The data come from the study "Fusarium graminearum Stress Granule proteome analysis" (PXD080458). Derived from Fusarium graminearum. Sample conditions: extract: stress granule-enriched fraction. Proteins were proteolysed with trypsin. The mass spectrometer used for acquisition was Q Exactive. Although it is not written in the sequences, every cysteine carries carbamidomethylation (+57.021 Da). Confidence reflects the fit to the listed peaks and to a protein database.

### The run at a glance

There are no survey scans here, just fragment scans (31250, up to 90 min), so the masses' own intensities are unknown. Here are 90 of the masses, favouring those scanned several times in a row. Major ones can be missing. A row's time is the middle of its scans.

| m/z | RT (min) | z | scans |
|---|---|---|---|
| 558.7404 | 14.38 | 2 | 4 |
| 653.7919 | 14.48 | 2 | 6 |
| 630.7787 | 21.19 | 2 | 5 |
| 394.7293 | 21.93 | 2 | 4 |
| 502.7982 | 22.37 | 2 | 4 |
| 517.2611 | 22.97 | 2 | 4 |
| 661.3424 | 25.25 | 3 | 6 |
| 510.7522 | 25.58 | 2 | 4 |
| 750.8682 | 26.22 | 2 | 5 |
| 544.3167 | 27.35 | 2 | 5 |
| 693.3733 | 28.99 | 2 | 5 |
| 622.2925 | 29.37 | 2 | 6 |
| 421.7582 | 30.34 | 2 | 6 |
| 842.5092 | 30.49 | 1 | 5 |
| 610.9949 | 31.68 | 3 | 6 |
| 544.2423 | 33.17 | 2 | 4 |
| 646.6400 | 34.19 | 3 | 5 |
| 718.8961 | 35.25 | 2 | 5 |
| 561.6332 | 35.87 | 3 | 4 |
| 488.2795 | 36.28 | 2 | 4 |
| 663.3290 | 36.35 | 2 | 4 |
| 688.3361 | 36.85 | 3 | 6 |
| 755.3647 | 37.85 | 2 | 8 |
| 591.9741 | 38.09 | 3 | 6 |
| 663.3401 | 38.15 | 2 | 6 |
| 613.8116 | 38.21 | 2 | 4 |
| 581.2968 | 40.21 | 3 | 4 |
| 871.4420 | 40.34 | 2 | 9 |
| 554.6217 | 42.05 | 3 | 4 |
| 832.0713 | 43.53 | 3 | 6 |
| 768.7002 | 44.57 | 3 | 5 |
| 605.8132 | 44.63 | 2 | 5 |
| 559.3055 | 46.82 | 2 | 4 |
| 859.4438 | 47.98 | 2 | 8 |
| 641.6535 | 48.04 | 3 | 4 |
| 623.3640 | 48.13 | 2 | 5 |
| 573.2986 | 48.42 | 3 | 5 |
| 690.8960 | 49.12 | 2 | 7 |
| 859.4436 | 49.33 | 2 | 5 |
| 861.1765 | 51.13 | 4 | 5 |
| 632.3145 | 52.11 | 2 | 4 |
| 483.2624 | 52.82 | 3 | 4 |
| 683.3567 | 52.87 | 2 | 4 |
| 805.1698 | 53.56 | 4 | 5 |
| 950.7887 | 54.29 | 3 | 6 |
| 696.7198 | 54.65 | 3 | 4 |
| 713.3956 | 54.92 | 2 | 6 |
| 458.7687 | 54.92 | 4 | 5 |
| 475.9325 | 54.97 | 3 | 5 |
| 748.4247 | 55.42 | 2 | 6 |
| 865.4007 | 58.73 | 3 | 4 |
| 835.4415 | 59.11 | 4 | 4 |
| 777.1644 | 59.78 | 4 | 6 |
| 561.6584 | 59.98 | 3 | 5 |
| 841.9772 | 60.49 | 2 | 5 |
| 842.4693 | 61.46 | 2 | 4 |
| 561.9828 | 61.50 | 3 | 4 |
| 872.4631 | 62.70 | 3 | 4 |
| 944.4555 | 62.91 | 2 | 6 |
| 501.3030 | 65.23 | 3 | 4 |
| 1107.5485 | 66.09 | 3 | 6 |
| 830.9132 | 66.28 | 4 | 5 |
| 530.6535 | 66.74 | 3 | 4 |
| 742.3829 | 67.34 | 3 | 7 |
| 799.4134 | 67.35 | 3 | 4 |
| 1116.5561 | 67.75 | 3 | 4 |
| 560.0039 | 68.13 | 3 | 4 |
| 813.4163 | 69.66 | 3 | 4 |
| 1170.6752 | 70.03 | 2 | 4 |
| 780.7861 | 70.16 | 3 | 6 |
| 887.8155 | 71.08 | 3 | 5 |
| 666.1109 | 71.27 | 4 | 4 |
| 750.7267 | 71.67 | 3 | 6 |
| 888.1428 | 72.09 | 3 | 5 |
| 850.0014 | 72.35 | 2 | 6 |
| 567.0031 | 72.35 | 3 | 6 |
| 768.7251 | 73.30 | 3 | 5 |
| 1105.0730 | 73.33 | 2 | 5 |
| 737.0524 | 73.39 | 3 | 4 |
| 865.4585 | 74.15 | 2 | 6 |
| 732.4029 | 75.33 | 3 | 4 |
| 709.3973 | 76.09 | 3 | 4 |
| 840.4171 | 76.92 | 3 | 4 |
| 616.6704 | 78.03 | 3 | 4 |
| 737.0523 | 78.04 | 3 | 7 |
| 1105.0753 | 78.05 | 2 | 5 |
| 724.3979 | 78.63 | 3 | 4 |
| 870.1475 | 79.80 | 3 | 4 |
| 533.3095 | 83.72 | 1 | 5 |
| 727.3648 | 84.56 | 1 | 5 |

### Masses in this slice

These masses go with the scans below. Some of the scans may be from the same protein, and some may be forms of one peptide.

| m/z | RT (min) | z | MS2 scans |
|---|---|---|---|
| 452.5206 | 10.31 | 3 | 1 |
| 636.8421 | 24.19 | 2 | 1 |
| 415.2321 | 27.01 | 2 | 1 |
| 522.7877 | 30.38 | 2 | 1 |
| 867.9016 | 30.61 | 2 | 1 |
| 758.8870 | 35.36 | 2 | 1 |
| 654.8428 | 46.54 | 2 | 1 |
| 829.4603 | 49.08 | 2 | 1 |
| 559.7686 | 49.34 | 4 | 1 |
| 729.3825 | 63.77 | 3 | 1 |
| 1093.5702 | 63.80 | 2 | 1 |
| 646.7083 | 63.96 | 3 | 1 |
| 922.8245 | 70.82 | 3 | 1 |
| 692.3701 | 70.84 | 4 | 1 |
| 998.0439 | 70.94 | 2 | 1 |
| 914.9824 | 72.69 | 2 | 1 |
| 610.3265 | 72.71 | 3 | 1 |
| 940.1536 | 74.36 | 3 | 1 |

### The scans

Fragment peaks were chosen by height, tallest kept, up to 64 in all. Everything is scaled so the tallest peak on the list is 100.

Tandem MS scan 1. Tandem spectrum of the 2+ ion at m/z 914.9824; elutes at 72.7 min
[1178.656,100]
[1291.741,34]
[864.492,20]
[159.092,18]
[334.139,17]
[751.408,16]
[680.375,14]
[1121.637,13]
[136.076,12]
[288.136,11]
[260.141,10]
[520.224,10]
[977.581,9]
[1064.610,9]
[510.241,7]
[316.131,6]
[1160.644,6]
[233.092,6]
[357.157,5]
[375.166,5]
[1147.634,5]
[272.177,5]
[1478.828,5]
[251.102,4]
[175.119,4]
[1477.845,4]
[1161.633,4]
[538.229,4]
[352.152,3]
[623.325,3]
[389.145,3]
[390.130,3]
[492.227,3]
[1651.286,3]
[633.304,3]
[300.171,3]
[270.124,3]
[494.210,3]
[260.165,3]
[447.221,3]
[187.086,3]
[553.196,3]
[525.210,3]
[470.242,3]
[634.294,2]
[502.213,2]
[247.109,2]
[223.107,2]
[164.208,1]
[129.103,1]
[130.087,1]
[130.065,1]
Identified fragments: 175.119 (y1), 680.375 (y6), 751.408 (y7), 864.492 (y8), 977.581 (y9), 1064.610 (y10), 1121.637 (y11), 1178.656 (y12), 1291.741 (y13), 251.102 (b2), 352.152 (b3), 538.229 (b4), 1160.644 (y12-H2O), 1161.633 (y12-NH3), 233.092 (b2-H2O), 334.139 (b3-H2O), 520.224 (b4-H2O), 633.304 (b5-H2O), 223.107 (a2), 260.141 (int. TW-CO), 270.124 (int. TW-H2O), 272.177 (int. WI-CO), 288.136 (int. TW), 300.171 (int. WI), 357.157 (int. STW-H2O), 375.166 (int. STW), 136.076 (immonium Y), 159.092 (immonium W)
Best match: YSTWIGGSILAGLSTFR (high)
Protein: Actin-like protein (FUG_LOCUS318386, A0A4E9DK43, Gibberella zeae)

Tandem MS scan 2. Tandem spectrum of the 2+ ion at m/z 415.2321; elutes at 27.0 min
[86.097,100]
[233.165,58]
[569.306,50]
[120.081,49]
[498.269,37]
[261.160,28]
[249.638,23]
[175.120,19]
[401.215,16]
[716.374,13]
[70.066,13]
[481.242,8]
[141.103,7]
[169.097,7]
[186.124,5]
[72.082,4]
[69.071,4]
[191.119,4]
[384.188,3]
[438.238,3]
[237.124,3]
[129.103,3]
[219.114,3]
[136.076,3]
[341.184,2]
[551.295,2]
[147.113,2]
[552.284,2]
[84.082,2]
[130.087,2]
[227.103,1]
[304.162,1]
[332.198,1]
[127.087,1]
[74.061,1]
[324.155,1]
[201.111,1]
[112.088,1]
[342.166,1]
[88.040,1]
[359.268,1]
Identified fragments: 175.120 (y1), 304.162 (y2), 401.215 (y3), 498.269 (y4), 249.638 (y4²⁺), 569.306 (y5), 716.374 (y6), 261.160 (b2), 332.198 (b3), 384.188 (y3-NH3), 481.242 (y4-NH3), 551.295 (y5-H2O), 552.284 (y5-NH3), 233.165 (a2), 141.103 (int. AP-CO), 169.097 (int. AP), 191.119 (int. FA-CO), 219.114 (int. FA), 227.103 (int. PE), 324.155 (int. PPE), 70.066 (immonium P), 86.097 (immonium L/I), 112.088 (immonium R-NH3), 120.081 (immonium F)
Best match: IFAPPER (high)
Protein: Actin-like protein (FUG_LOCUS318386, A0A4E9DK43, Gibberella zeae)

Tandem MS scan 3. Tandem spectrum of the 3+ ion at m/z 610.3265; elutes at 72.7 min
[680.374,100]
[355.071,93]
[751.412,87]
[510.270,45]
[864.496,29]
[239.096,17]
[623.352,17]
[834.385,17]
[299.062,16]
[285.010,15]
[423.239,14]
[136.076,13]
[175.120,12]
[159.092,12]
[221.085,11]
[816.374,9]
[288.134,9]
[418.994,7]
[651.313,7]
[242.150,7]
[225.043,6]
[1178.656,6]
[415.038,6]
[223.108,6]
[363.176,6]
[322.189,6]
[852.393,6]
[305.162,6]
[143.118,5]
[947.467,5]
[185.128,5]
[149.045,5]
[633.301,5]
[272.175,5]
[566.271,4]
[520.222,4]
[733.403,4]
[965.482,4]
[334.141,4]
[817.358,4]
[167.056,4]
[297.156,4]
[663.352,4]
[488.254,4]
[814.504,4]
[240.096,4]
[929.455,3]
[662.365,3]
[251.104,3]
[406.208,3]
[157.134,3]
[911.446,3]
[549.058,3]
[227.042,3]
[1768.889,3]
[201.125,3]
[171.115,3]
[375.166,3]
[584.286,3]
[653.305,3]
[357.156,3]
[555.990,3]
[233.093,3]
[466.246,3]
Same neutral mass as scan 1, at another charge and at about the same time. The peaks in common include that scan's b2, y1, y6, y7, y8 and y12.
Identified fragments: 175.120 (y1), 322.189 (y2), 423.239 (y3), 510.270 (y4), 623.352 (y5), 680.374 (y6), 751.412 (y7), 864.496 (y8), 1178.656 (y12), 251.104 (b2), 651.313 (b5), 852.393 (b8), 965.482 (b9), 305.162 (y2-NH3), 406.208 (y3-NH3), 662.365 (y6-H2O), 663.352 (y6-NH3), 733.403 (y7-H2O), 233.093 (b2-H2O), 334.141 (b3-H2O), 520.222 (b4-H2O), 633.301 (b5-H2O), 834.385 (b8-H2O), 947.467 (b9-H2O), 223.108 (a2), 143.118 (int. IG-CO), 157.134 (int. LA-CO), 171.115 (int. IG), 185.128 (int. LA), 201.125 (int. SI), 242.150 (int. LAG), 288.134 (int. TW), 357.156 (int. STW-H2O), 375.166 (int. STW), 488.254 (int. STWI), 136.076 (immonium Y), 159.092 (immonium W)
Best match: YSTWIGGSILAGLSTFR (high)
Protein: Actin-like protein (FUG_LOCUS318386, A0A4E9DK43, Gibberella zeae)

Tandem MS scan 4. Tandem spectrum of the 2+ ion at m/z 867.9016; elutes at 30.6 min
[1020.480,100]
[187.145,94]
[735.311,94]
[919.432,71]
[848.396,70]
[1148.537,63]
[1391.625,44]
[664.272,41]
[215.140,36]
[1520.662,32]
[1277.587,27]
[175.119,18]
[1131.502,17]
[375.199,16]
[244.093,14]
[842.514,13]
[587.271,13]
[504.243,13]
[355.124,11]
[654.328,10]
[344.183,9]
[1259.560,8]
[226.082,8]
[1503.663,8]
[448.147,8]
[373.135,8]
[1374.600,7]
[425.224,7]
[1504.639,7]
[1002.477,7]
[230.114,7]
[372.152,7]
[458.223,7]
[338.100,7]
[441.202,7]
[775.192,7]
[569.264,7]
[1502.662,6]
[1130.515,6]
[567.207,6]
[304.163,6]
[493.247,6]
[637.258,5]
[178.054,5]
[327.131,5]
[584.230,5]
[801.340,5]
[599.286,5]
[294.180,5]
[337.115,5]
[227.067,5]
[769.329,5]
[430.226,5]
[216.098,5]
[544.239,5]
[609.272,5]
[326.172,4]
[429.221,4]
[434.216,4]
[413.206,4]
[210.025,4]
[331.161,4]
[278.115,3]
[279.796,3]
Identified fragments: 175.119 (y1), 304.163 (y2), 375.199 (y3), 504.243 (y4), 664.272 (y5), 735.311 (y6), 848.396 (y7), 919.432 (y8), 1020.480 (y9), 1148.537 (y10), 1277.587 (y11), 1391.625 (y12), 1520.662 (y13), 215.140 (b2), 344.183 (b3), 458.223 (b4), 587.271 (b5), 1002.477 (y9-H2O), 1259.560 (y11-H2O), 1374.600 (y12-NH3), 1502.662 (y13-H2O), 326.172 (b3-H2O), 441.202 (b4-NH3), 569.264 (b5-H2O), 187.145 (a2), 216.098 (int. EN-CO), 226.082 (int. EN-H2O), 230.114 (int. QT), 244.093 (int. EN), 355.124 (int. ENE-H2O), 372.152 (int. NEQ), 373.135 (int. ENE), 1503.663 (y13-H2O iso1)
Best match: TIENEQTALACEAER (high)
Protein: Porphobilinogen deaminase (FUG_LOCUS237164, A0A2H3H303, Gibberella zeae)

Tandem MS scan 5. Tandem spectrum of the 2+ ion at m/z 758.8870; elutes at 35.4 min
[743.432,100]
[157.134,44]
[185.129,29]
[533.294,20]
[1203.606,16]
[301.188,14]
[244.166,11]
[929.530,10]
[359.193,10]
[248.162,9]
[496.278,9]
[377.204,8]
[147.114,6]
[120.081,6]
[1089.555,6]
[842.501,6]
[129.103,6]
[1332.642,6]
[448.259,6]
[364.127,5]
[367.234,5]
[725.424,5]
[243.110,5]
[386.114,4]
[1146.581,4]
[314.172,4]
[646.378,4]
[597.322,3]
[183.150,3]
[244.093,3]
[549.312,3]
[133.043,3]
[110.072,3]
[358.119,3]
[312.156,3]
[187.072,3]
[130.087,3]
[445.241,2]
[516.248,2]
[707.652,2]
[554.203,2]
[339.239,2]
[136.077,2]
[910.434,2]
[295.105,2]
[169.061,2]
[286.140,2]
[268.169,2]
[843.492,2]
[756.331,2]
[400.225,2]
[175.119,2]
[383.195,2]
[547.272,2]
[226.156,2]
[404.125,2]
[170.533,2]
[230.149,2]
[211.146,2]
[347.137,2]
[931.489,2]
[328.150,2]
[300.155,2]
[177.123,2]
Identified fragments: 147.114 (y1), 248.162 (y2), 377.204 (y3), 533.294 (y5), 646.378 (y6), 743.432 (y7), 842.501 (y8), 929.530 (y9), 1089.555 (y10), 1146.581 (y11), 1203.606 (y12), 1332.642 (y13), 185.129 (b2), 314.172 (b3), 129.103 (y1-H2O), 130.087 (y1-NH3), 230.149 (y2-H2O), 359.193 (y3-H2O), 725.424 (y7-H2O), 756.331 (b8-H2O), 157.134 (a2), 169.061 (int. EG-H2O), 183.150 (int. PI-CO), 187.072 (int. EG), 211.146 (int. PI), 244.093 (int. EGG), 268.169 (int. PIG), 286.140 (int. GVE), 300.155 (int. LEG), 347.137 (int. CSV), 367.234 (int. VPIG), 404.125 (int. EGGC), 496.278 (int. PIGVE), 597.322 (int. PIGVET), 133.043 (immonium C(cam))
Best match: ALEGGCSVPIGVETK (high)
Protein: Porphobilinogen deaminase (FUG_LOCUS237164, A0A2H3H303, Gibberella zeae)

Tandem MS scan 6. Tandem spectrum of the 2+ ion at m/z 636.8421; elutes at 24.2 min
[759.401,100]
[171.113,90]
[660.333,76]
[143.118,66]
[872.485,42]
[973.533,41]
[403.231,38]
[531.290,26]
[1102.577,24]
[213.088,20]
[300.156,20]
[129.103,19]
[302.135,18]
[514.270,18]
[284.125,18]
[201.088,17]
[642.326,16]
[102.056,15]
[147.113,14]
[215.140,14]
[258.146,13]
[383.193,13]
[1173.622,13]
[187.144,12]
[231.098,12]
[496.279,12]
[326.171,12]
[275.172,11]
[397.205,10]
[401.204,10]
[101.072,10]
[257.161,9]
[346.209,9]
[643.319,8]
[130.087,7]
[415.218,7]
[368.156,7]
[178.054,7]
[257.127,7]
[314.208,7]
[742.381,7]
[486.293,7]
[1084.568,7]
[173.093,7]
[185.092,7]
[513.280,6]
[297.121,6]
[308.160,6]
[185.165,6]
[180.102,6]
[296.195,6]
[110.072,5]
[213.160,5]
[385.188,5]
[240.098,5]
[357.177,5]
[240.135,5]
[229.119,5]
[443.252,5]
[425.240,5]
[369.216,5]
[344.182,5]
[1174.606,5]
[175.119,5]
Identified fragments: 147.113 (y1), 275.172 (y2), 346.209 (y3), 403.231 (y4), 531.290 (y5), 660.333 (y6), 759.401 (y7), 872.485 (y8), 973.533 (y9), 1102.577 (y10), 1173.622 (y11), 171.113 (b2), 300.156 (b3), 401.204 (b4), 129.103 (y1-H2O), 130.087 (y1-NH3), 257.161 (y2-H2O), 258.146 (y2-NH3), 642.326 (y6-H2O), 742.381 (y7-NH3), 1084.568 (y10-H2O), 383.193 (b4-H2O), 496.279 (b5-H2O), 143.118 (a2), 173.093 (int. AE-CO), 185.165 (int. LV-CO), 187.144 (int. TL-CO), 201.088 (int. AE), 213.088 (int. ET-H2O), 213.160 (int. LV), 215.140 (int. TL), 229.119 (int. VE), 231.098 (int. ET), 257.127 (int. QGA), 284.125 (int. AET-H2O), 296.195 (int. TLV-H2O), 302.135 (int. AET), 314.208 (int. TLV), 326.171 (int. ETL-H2O), 344.182 (int. ETL), 357.177 (int. VEQ), 415.218 (int. AETL), 443.252 (int. ETLV), 101.072 (immonium Q), 102.056 (immonium E)
Best match: VAETLVEQGAQK (high)
Protein: Porphobilinogen deaminase (FUG_LOCUS237164, A0A2H3H303, Gibberella zeae)

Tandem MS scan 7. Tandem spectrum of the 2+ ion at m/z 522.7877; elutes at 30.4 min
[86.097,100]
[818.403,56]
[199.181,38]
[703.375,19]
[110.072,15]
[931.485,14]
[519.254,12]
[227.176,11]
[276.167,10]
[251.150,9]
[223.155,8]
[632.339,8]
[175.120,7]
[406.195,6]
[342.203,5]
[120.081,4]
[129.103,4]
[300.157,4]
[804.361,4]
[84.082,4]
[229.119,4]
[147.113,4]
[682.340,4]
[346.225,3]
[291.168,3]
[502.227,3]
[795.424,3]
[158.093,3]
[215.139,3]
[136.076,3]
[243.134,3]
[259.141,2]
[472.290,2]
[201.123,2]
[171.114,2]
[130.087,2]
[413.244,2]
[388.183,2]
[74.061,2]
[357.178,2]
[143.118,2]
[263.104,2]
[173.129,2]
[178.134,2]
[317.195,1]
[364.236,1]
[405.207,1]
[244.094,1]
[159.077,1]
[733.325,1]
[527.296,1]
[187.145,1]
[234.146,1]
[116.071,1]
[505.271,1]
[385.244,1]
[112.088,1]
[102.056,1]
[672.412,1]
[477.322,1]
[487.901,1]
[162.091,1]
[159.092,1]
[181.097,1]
Identified fragments: 175.120 (y1), 276.167 (y2), 405.207 (y3), 519.254 (y4), 632.339 (y5), 703.375 (y6), 818.403 (y7), 931.485 (y8), 227.176 (b2), 342.203 (b3), 413.244 (b4), 158.093 (y1-NH3), 259.141 (y2-NH3), 388.183 (y3-NH3), 502.227 (y4-NH3), 199.181 (a2), 385.244 (a4), 201.123 (int. LD-CO), 229.119 (int. LD), 244.094 (int. NE), 300.157 (int. LDA), 357.178 (int. INE), 74.061 (immonium T), 86.097 (immonium L/I), 102.056 (immonium E), 112.088 (immonium R-NH3)
Best match: ILDAINETR (high)
Protein: Porphobilinogen deaminase (FUG_LOCUS237164, A0A2H3H303, Gibberella zeae)

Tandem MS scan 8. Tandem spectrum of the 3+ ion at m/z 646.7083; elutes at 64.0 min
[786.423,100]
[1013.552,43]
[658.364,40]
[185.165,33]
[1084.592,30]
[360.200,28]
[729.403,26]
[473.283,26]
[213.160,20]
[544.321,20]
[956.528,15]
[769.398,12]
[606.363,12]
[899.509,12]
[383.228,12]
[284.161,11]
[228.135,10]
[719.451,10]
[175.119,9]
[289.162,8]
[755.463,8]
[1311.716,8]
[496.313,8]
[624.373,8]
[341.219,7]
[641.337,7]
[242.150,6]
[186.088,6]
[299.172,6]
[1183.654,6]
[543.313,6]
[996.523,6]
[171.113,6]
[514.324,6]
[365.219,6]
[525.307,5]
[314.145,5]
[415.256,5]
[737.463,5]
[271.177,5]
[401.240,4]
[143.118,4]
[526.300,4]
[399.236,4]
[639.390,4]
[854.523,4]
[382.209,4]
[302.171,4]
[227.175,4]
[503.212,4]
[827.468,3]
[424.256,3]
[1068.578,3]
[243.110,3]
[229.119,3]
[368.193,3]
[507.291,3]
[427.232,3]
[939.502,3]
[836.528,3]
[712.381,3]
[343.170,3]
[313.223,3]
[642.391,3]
Identified fragments: 175.119 (y1), 289.162 (y2), 360.200 (y3), 473.283 (y4), 544.321 (y5), 658.364 (y6), 729.403 (y7), 786.423 (y8), 899.509 (y9), 956.528 (y10), 1013.552 (y11), 1084.592 (y12), 1183.654 (y13), 1311.716 (y15), 213.160 (b2), 401.240 (b4), 514.324 (b5), 755.463 (b8), 343.170 (y3-NH3), 641.337 (y6-NH3), 712.381 (y7-NH3), 769.398 (y8-NH3), 939.502 (y10-NH3), 996.523 (y11-NH3), 383.228 (b4-H2O), 496.313 (b5-H2O), 737.463 (b8-H2O), 836.528 (b9-H2O), 185.165 (a2), 143.118 (int. LG-CO), 171.113 (int. LG), 186.088 (int. AN), 227.175 (int. IL), 228.135 (int. GAV), 242.150 (int. LGA), 243.110 (int. GAN), 284.161 (int. STI-H2O), 299.172 (int. NAL), 302.171 (int. STI), 314.145 (int. GANA), 341.219 (int. LGAV), 415.256 (int. STIL)
Best match: LVSTILGAVAGGLGANALANR (high)
Protein: Glycine zipper 2TM domain-containing protein (FUG_LOCUS72789, A0A2H3GT35, Gibberella zeae)

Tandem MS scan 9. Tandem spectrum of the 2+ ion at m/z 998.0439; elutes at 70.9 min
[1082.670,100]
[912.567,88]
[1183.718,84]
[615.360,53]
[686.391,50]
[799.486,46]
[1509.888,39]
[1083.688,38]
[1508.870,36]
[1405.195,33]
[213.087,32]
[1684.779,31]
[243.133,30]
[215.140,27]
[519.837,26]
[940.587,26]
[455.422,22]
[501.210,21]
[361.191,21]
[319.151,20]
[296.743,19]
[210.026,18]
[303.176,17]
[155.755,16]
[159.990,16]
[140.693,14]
Identified fragments: 303.176 (y2), 615.360 (y6), 686.391 (y7), 799.486 (y8), 912.567 (y9), 1082.670 (y11), 1183.718 (y12), 1508.870 (y15), 243.133 (b2), 215.140 (a2), 213.087 (int. DP)
Best match: LEEDPDLTGIILAAAGLQR (high)
Protein: Porphobilinogen deaminase (FUG_LOCUS237164, A0A2H3H303, Gibberella zeae)

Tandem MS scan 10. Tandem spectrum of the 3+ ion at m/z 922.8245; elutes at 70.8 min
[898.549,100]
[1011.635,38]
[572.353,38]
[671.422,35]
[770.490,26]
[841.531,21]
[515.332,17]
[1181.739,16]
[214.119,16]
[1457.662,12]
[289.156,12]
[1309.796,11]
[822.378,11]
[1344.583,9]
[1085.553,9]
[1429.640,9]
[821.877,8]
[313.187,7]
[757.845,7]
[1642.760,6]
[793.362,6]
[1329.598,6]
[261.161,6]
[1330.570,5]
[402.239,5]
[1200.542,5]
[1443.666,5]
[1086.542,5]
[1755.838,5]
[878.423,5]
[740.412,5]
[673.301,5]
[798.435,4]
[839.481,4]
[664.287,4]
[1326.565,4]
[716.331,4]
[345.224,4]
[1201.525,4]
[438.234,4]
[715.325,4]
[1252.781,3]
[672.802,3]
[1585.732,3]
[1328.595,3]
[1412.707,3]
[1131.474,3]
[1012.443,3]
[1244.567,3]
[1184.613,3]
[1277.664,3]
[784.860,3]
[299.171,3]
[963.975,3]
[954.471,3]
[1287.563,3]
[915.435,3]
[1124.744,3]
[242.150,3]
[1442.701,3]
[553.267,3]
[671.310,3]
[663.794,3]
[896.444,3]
Identified fragments: 345.224 (y3), 515.332 (y5), 572.353 (y6), 671.422 (y7), 770.490 (y8), 841.531 (y9), 898.549 (y10), 1011.635 (y11), 1181.739 (y13), 1252.781 (y14), 1309.796 (y15), 214.119 (b2), 313.187 (b3), 671.310 (b6), 1200.542 (b11), 1287.563 (b12), 1344.583 (b13), 672.802 (b13²⁺), 1457.662 (b14), 757.845 (b15²⁺), 1585.732 (b16), 793.362 (b16²⁺), 1642.760 (b17), 821.877 (b17²⁺), 1755.838 (b18), 878.423 (b18²⁺), 1326.565 (b13-H2O), 663.794 (b13-H2O²⁺), 664.287 (b13-NH3²⁺), 784.860 (b16-NH3²⁺), 954.471 (b20-H2O²⁺), 242.150 (int. IGA), 299.171 (int. GIGA), 673.301 (b13²⁺ iso1), 822.378 (b17²⁺ iso1)
Best match: NVVDENFSHSASGIGAGLLGAVVGGLVAR (high)
Protein: Glycine zipper 2TM domain-containing protein (FUG_LOCUS72789, A0A2H3GT35, Gibberella zeae)

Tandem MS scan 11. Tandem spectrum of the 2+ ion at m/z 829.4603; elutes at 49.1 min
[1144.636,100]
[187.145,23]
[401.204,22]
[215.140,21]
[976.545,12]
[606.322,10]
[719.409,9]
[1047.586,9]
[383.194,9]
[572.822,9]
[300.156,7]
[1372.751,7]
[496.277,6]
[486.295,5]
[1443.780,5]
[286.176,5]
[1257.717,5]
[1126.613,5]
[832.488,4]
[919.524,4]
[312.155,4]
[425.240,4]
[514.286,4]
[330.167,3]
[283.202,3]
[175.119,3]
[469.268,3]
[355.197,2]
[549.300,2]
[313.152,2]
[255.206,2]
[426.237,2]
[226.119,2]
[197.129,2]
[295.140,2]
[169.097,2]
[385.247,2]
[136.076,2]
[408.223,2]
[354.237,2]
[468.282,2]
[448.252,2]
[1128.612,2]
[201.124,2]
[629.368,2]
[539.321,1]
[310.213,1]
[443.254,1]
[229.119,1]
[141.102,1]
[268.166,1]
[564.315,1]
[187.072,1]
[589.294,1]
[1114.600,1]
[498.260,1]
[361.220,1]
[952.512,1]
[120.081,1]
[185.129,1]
Identified fragments: 175.119 (y1), 361.220 (y3), 448.252 (y4), 549.300 (y5), 606.322 (y6), 719.409 (y7), 832.488 (y8), 919.524 (y9), 976.545 (y10), 1047.586 (y11), 1144.636 (y12), 572.822 (y12²⁺), 1257.717 (y13), 629.368 (y13²⁺), 1372.751 (y14), 1443.780 (y15), 215.140 (b2), 286.176 (b3), 401.204 (b4), 514.286 (b5), 589.294 (y6-NH3), 197.129 (b2-H2O), 268.166 (b3-H2O), 383.194 (b4-H2O), 496.277 (b5-H2O), 187.145 (a2), 486.295 (a5), 141.102 (int. PA-CO), 169.097 (int. PA), 185.129 (int. LA), 187.072 (int. AD), 201.124 (int. SI), 226.119 (int. PAG), 229.119 (int. DL), 300.156 (int. LAD), 313.152 (int. PAGS), 385.247 (int. IIGT), 426.237 (int. PAGSI), 539.321 (int. PAGSII)
Best match: TLADLPAGSIIGTSSVR (high)
Protein: Porphobilinogen deaminase (FUG_LOCUS237164, A0A2H3H303, Gibberella zeae)

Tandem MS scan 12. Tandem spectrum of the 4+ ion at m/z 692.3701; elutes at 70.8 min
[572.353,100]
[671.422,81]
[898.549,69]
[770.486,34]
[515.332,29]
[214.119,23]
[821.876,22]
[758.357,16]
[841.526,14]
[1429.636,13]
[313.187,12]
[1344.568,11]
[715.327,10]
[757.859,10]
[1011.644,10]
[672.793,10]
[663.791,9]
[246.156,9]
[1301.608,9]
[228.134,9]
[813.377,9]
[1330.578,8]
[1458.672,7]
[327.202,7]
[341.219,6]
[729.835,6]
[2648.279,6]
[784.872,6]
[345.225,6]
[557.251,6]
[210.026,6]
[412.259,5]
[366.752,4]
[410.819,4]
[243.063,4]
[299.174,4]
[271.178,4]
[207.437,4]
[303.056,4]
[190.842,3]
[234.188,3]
The same neutral mass as scan 10, at another charge and at about the same time. Shared peaks include that scan's y3, y5, y6, y7, y8, y9, y10 and y11.
Identified fragments: 246.156 (y2), 345.225 (y3), 515.332 (y5), 572.353 (y6), 671.422 (y7), 770.486 (y8), 841.526 (y9), 898.549 (y10), 1011.644 (y11), 214.119 (b2), 313.187 (b3), 557.251 (b5), 1344.568 (b13), 672.793 (b13²⁺), 757.859 (b15²⁺), 821.876 (b17²⁺), 663.791 (b13-H2O²⁺), 228.134 (int. GIG), 299.174 (int. GIGA), 327.202 (int. GAVV), 341.219 (int. GLLG), 758.357 (b15²⁺ iso1)
Best match: NVVDENFSHSASGIGAGLLGAVVGGLVAR (high)
Protein: Glycine zipper 2TM domain-containing protein (FUG_LOCUS72789, A0A2H3GT35, Gibberella zeae)

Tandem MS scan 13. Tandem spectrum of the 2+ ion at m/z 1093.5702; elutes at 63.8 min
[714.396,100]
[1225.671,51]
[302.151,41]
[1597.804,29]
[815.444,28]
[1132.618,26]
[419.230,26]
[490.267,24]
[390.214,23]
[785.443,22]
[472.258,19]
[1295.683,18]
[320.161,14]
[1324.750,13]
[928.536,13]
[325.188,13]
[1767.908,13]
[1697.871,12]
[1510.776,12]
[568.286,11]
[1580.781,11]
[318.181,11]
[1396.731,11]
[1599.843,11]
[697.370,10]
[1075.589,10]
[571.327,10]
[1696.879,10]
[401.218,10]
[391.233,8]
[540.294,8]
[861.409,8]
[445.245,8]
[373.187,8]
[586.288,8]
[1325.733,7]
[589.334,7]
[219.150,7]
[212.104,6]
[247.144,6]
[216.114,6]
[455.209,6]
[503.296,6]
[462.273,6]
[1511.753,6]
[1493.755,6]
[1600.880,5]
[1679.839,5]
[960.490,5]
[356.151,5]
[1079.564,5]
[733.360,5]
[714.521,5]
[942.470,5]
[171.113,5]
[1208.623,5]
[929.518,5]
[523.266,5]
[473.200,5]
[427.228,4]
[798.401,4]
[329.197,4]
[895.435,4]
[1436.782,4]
Identified fragments: 785.443 (y7), 1225.671 (y11), 1324.750 (y12), 1599.843 (y14), 473.200 (b6), 586.288 (b7), 733.360 (b8), 861.409 (b9), 960.490 (b10), 1208.623 (y11-NH3), 942.470 (b10-H2O)
Best match: AGGTADLFQVPETLPEEVLAK isolated at M+1 (medium)
Protein: Flavodoxin-like domain-containing protein (FUG_LOCUS580681, A0A4U9F3S7, Gibberella zeae), if the peptide is right

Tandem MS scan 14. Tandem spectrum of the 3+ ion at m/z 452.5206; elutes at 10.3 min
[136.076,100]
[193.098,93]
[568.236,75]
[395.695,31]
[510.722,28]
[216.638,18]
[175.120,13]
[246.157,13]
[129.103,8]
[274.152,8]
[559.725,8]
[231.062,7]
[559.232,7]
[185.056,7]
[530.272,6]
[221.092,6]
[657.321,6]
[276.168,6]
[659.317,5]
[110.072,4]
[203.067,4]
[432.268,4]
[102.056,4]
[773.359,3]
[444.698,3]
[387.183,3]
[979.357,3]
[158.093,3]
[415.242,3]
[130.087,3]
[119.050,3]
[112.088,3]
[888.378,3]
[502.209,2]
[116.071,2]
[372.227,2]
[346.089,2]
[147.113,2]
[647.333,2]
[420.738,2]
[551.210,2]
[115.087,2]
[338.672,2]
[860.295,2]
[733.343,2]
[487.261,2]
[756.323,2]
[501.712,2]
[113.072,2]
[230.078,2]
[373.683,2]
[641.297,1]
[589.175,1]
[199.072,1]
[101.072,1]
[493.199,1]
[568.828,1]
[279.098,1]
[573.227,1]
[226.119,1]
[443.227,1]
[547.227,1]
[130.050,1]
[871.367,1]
Identified fragments: 175.120 (y1), 276.168 (y2), 432.268 (y3), 216.638 (y3²⁺), 274.152 (y4²⁺), 338.672 (y5²⁺), 395.695 (y6²⁺), 510.722 (y8²⁺), 568.236 (y9²⁺), 221.092 (b2), 158.093 (y1-NH3), 415.242 (y3-NH3), 530.272 (y4-NH3), 659.317 (y5-NH3), 773.359 (y6-NH3), 387.183 (y6-NH3²⁺), 888.378 (y7-NH3), 444.698 (y7-NH3²⁺), 501.712 (y8-H2O²⁺), 502.209 (y8-NH3²⁺), 559.232 (y9-H2O²⁺), 559.725 (y9-NH3²⁺), 193.098 (a2), 203.067 (int. DD-CO), 230.078 (int. DN), 231.062 (int. DD), 279.098 (int. YD), 346.089 (int. DDD), 102.056 (immonium E), 112.088 (immonium R-NH3), 136.076 (immonium Y)
Best match: GYDDDNEDRTR (high)
Protein: Glycine zipper 2TM domain-containing protein (FUG_LOCUS72789, A0A2H3GT35, Gibberella zeae)

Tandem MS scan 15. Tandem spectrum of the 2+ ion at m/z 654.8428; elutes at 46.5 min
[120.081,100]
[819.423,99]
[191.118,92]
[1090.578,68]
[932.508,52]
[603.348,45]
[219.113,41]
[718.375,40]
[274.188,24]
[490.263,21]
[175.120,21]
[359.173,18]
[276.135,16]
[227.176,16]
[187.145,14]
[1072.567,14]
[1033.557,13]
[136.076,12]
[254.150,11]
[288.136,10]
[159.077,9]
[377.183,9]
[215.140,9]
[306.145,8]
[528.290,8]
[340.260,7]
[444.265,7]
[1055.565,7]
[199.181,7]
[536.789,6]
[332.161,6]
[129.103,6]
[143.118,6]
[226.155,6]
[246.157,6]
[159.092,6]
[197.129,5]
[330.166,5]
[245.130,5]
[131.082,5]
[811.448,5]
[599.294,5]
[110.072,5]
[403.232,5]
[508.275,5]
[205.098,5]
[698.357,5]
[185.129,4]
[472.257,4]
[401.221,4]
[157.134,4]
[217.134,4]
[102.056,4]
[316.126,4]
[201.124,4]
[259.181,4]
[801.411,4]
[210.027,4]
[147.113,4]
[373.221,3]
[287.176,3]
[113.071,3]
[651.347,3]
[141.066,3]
Identified fragments: 175.120 (y1), 274.188 (y2), 403.232 (y3), 603.348 (y5), 718.375 (y6), 932.508 (y8), 1033.557 (y9), 1090.578 (y10), 219.113 (b2), 276.135 (b3), 377.183 (b4), 490.263 (b5), 819.423 (b8), 508.275 (y9-H2O²⁺), 1072.567 (y10-H2O), 536.789 (y10-H2O²⁺), 359.173 (b4-H2O), 472.257 (b5-H2O), 801.411 (b8-H2O), 191.118 (a2), 131.082 (int. GT-CO), 141.066 (int. GT-H2O), 159.077 (int. GT), 187.145 (int. TL-CO), 197.129 (int. TL-H2O), 201.124 (int. LS), 205.098 (int. FG), 215.140 (int. TL), 288.136 (int. FGT-H2O), 306.145 (int. FGT), 330.166 (int. LTD), 102.056 (immonium E), 120.081 (immonium F)
Best match: AFGTLTDLSEVR (high)
Protein: Flavodoxin-like domain-containing protein (FUG_LOCUS580681, A0A4U9F3S7, Gibberella zeae)

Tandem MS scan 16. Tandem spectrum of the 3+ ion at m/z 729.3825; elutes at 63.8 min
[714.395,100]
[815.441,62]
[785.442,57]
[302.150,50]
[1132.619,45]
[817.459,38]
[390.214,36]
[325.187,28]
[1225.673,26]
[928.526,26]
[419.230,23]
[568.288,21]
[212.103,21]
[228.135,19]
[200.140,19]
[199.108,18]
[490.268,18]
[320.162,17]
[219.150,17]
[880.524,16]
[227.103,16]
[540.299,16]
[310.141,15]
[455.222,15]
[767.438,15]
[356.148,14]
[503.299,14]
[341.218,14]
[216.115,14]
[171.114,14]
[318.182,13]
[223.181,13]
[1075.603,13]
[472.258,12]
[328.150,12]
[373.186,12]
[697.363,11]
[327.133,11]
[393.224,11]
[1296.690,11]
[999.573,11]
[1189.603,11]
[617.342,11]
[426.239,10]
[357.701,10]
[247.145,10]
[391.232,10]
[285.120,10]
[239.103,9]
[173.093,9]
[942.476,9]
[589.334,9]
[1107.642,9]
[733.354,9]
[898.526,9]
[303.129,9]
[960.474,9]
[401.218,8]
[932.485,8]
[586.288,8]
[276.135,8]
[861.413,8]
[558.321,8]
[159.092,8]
Identified fragments: 785.442 (y7), 393.224 (y7²⁺), 898.526 (y8), 999.573 (y9), 1225.673 (y11), 586.288 (b7), 733.354 (b8), 861.413 (b9), 960.474 (b10), 200.140 (y2-H2O), 767.438 (y7-H2O), 880.524 (y8-H2O), 942.476 (b10-H2O), 932.485 (a10)
Best match: AGGTADLFQVPETLPEEVLAK isolated at M+1 (fairly high)
Protein: Flavodoxin-like domain-containing protein (FUG_LOCUS580681, A0A4U9F3S7, Gibberella zeae)

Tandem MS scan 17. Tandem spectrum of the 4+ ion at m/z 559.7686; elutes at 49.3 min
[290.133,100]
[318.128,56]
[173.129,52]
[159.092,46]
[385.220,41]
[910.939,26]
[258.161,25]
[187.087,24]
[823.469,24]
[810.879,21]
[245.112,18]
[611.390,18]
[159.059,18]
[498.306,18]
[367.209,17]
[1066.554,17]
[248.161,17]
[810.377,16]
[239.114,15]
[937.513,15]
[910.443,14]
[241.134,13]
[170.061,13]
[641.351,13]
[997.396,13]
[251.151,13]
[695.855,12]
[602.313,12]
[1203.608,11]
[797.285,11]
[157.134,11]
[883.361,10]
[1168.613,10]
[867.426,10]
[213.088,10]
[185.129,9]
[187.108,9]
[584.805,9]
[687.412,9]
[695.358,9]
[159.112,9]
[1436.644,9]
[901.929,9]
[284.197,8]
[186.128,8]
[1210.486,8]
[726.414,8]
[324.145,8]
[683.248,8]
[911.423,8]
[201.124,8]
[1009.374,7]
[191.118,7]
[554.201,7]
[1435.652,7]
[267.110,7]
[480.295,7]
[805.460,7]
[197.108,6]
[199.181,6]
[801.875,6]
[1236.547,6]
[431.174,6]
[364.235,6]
Identified fragments: 248.161 (y2), 385.220 (y3), 498.306 (y4), 611.390 (y5), 726.414 (y6), 823.469 (y7), 937.513 (y8), 1066.554 (y9), 1203.608 (y10), 602.313 (y10²⁺), 695.358 (y11²⁺), 810.377 (y13²⁺), 910.443 (y15²⁺), 318.128 (b2), 367.209 (y3-H2O), 480.295 (y4-H2O), 805.460 (y7-H2O), 901.929 (y15-NH3²⁺), 290.133 (a2), 159.112 (int. VS-CO), 173.129 (int. SI-CO), 187.108 (int. VS), 201.124 (int. SI), 213.088 (int. PD), 239.114 (int. HT), 251.151 (int. IH), 267.110 (int. HE), 324.145 (int. WH), 364.235 (int. IIH), 554.201 (int. DDWH), 159.092 (immonium W), 695.855 (y11²⁺ iso1), 810.879 (y13²⁺ iso1), 910.939 (y15²⁺ iso1)
Best match: MWVSIDDWHENPDIIHTK (high)
Protein: Actin-like protein (FUG_LOCUS318386, A0A4E9DK43, Gibberella zeae)

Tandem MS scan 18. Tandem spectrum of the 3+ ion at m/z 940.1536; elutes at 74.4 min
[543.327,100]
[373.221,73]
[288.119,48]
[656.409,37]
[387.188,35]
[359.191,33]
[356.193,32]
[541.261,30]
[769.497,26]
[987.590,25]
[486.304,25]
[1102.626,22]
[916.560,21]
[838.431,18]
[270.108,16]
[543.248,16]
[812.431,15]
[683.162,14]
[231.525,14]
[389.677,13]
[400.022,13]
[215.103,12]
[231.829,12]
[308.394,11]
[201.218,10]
Identified fragments: 373.221 (y3), 486.304 (y4), 543.327 (y5), 656.409 (y6), 769.497 (y7), 916.560 (y8), 987.590 (y9), 1102.626 (y10), 288.119 (b3), 387.188 (b4), 356.193 (y3-NH3), 270.108 (b3-H2O), 359.191 (a4), 215.103 (int. DV), 541.261 (int. PTLND)
Best match: ATDVPTLNDPSILESYDAFLLGIPTR (fairly high)
Protein: Flavodoxin-like domain-containing protein (FUG_LOCUS580681, A0A4U9F3S7, Gibberella zeae)

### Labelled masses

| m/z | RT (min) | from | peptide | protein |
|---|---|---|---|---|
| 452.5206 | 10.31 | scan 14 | GYDDDNEDRTR | Glycine zipper 2TM domain-containing protein (A0A2H3GT35) |
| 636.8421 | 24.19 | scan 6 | VAETLVEQGAQK | Porphobilinogen deaminase (A0A2H3H303) |
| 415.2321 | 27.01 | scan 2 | IFAPPER | Actin-like protein (A0A4E9DK43) |
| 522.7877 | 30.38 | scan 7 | ILDAINETR | Porphobilinogen deaminase (A0A2H3H303) |
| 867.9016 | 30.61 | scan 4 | TIENEQTALACEAER | Porphobilinogen deaminase (A0A2H3H303) |
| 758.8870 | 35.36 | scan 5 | ALEGGCSVPIGVETK | Porphobilinogen deaminase (A0A2H3H303) |
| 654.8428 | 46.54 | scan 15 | AFGTLTDLSEVR | Flavodoxin-like domain-containing protein (A0A4U9F3S7) |
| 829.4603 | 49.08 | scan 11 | TLADLPAGSIIGTSSVR | Porphobilinogen deaminase (A0A2H3H303) |
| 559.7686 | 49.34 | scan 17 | MWVSIDDWHENPDIIHTK | Actin-like protein (A0A4E9DK43) |
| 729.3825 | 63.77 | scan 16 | AGGTADLFQVPETLPEEVLAK isolated at M+1 | Flavodoxin-like domain-containing protein (A0A4U9F3S7) |
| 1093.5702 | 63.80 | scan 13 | AGGTADLFQVPETLPEEVLAK isolated at M+1 (uncertain) | Flavodoxin-like domain-containing protein (A0A4U9F3S7), if the peptide is right |
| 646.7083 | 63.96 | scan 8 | LVSTILGAVAGGLGANALANR | Glycine zipper 2TM domain-containing protein (A0A2H3GT35) |
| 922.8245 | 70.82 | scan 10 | NVVDENFSHSASGIGAGLLGAVVGGLVAR | Glycine zipper 2TM domain-containing protein (A0A2H3GT35) |
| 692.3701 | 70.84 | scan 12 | NVVDENFSHSASGIGAGLLGAVVGGLVAR | Glycine zipper 2TM domain-containing protein (A0A2H3GT35) |
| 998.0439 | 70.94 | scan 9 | LEEDPDLTGIILAAAGLQR | Porphobilinogen deaminase (A0A2H3H303) |
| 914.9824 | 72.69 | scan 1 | YSTWIGGSILAGLSTFR | Actin-like protein (A0A4E9DK43) |
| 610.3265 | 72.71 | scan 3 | YSTWIGGSILAGLSTFR | Actin-like protein (A0A4E9DK43) |
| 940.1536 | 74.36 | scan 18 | ATDVPTLNDPSILESYDAFLLGIPTR | Flavodoxin-like domain-containing protein (A0A4U9F3S7) |

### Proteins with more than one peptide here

- Scans 1, 2, 3 and 17: 3 peptides of Actin-like protein (FUG_LOCUS318386, A0A4E9DK43, Gibberella zeae). These scans cover residues 346-352, 354-370 and 372-389 of its 391 residues.
- Scans 4, 5, 6, 7, 9 and 11: 6 peptides of Porphobilinogen deaminase (FUG_LOCUS237164, A0A2H3H303, Gibberella zeae). These scans cover residues 127-143, 171-189, 233-247, 252-266 and 308-328 of its 335 residues.
- Scans 8, 10, 12 and 14: 3 peptides of Glycine zipper 2TM domain-containing protein (FUG_LOCUS72789, A0A2H3GT35, Gibberella zeae). These scans cover residues 120-148 and 163-194 of its 295 residues.
- Scans 15, 16 and 18: 3 peptides of Flavodoxin-like domain-containing protein (FUG_LOCUS580681, A0A4U9F3S7, Gibberella zeae). These scans cover residues 30-50, 57-82 and 150-161 of its 204 residues. Scan 13 may belong here too.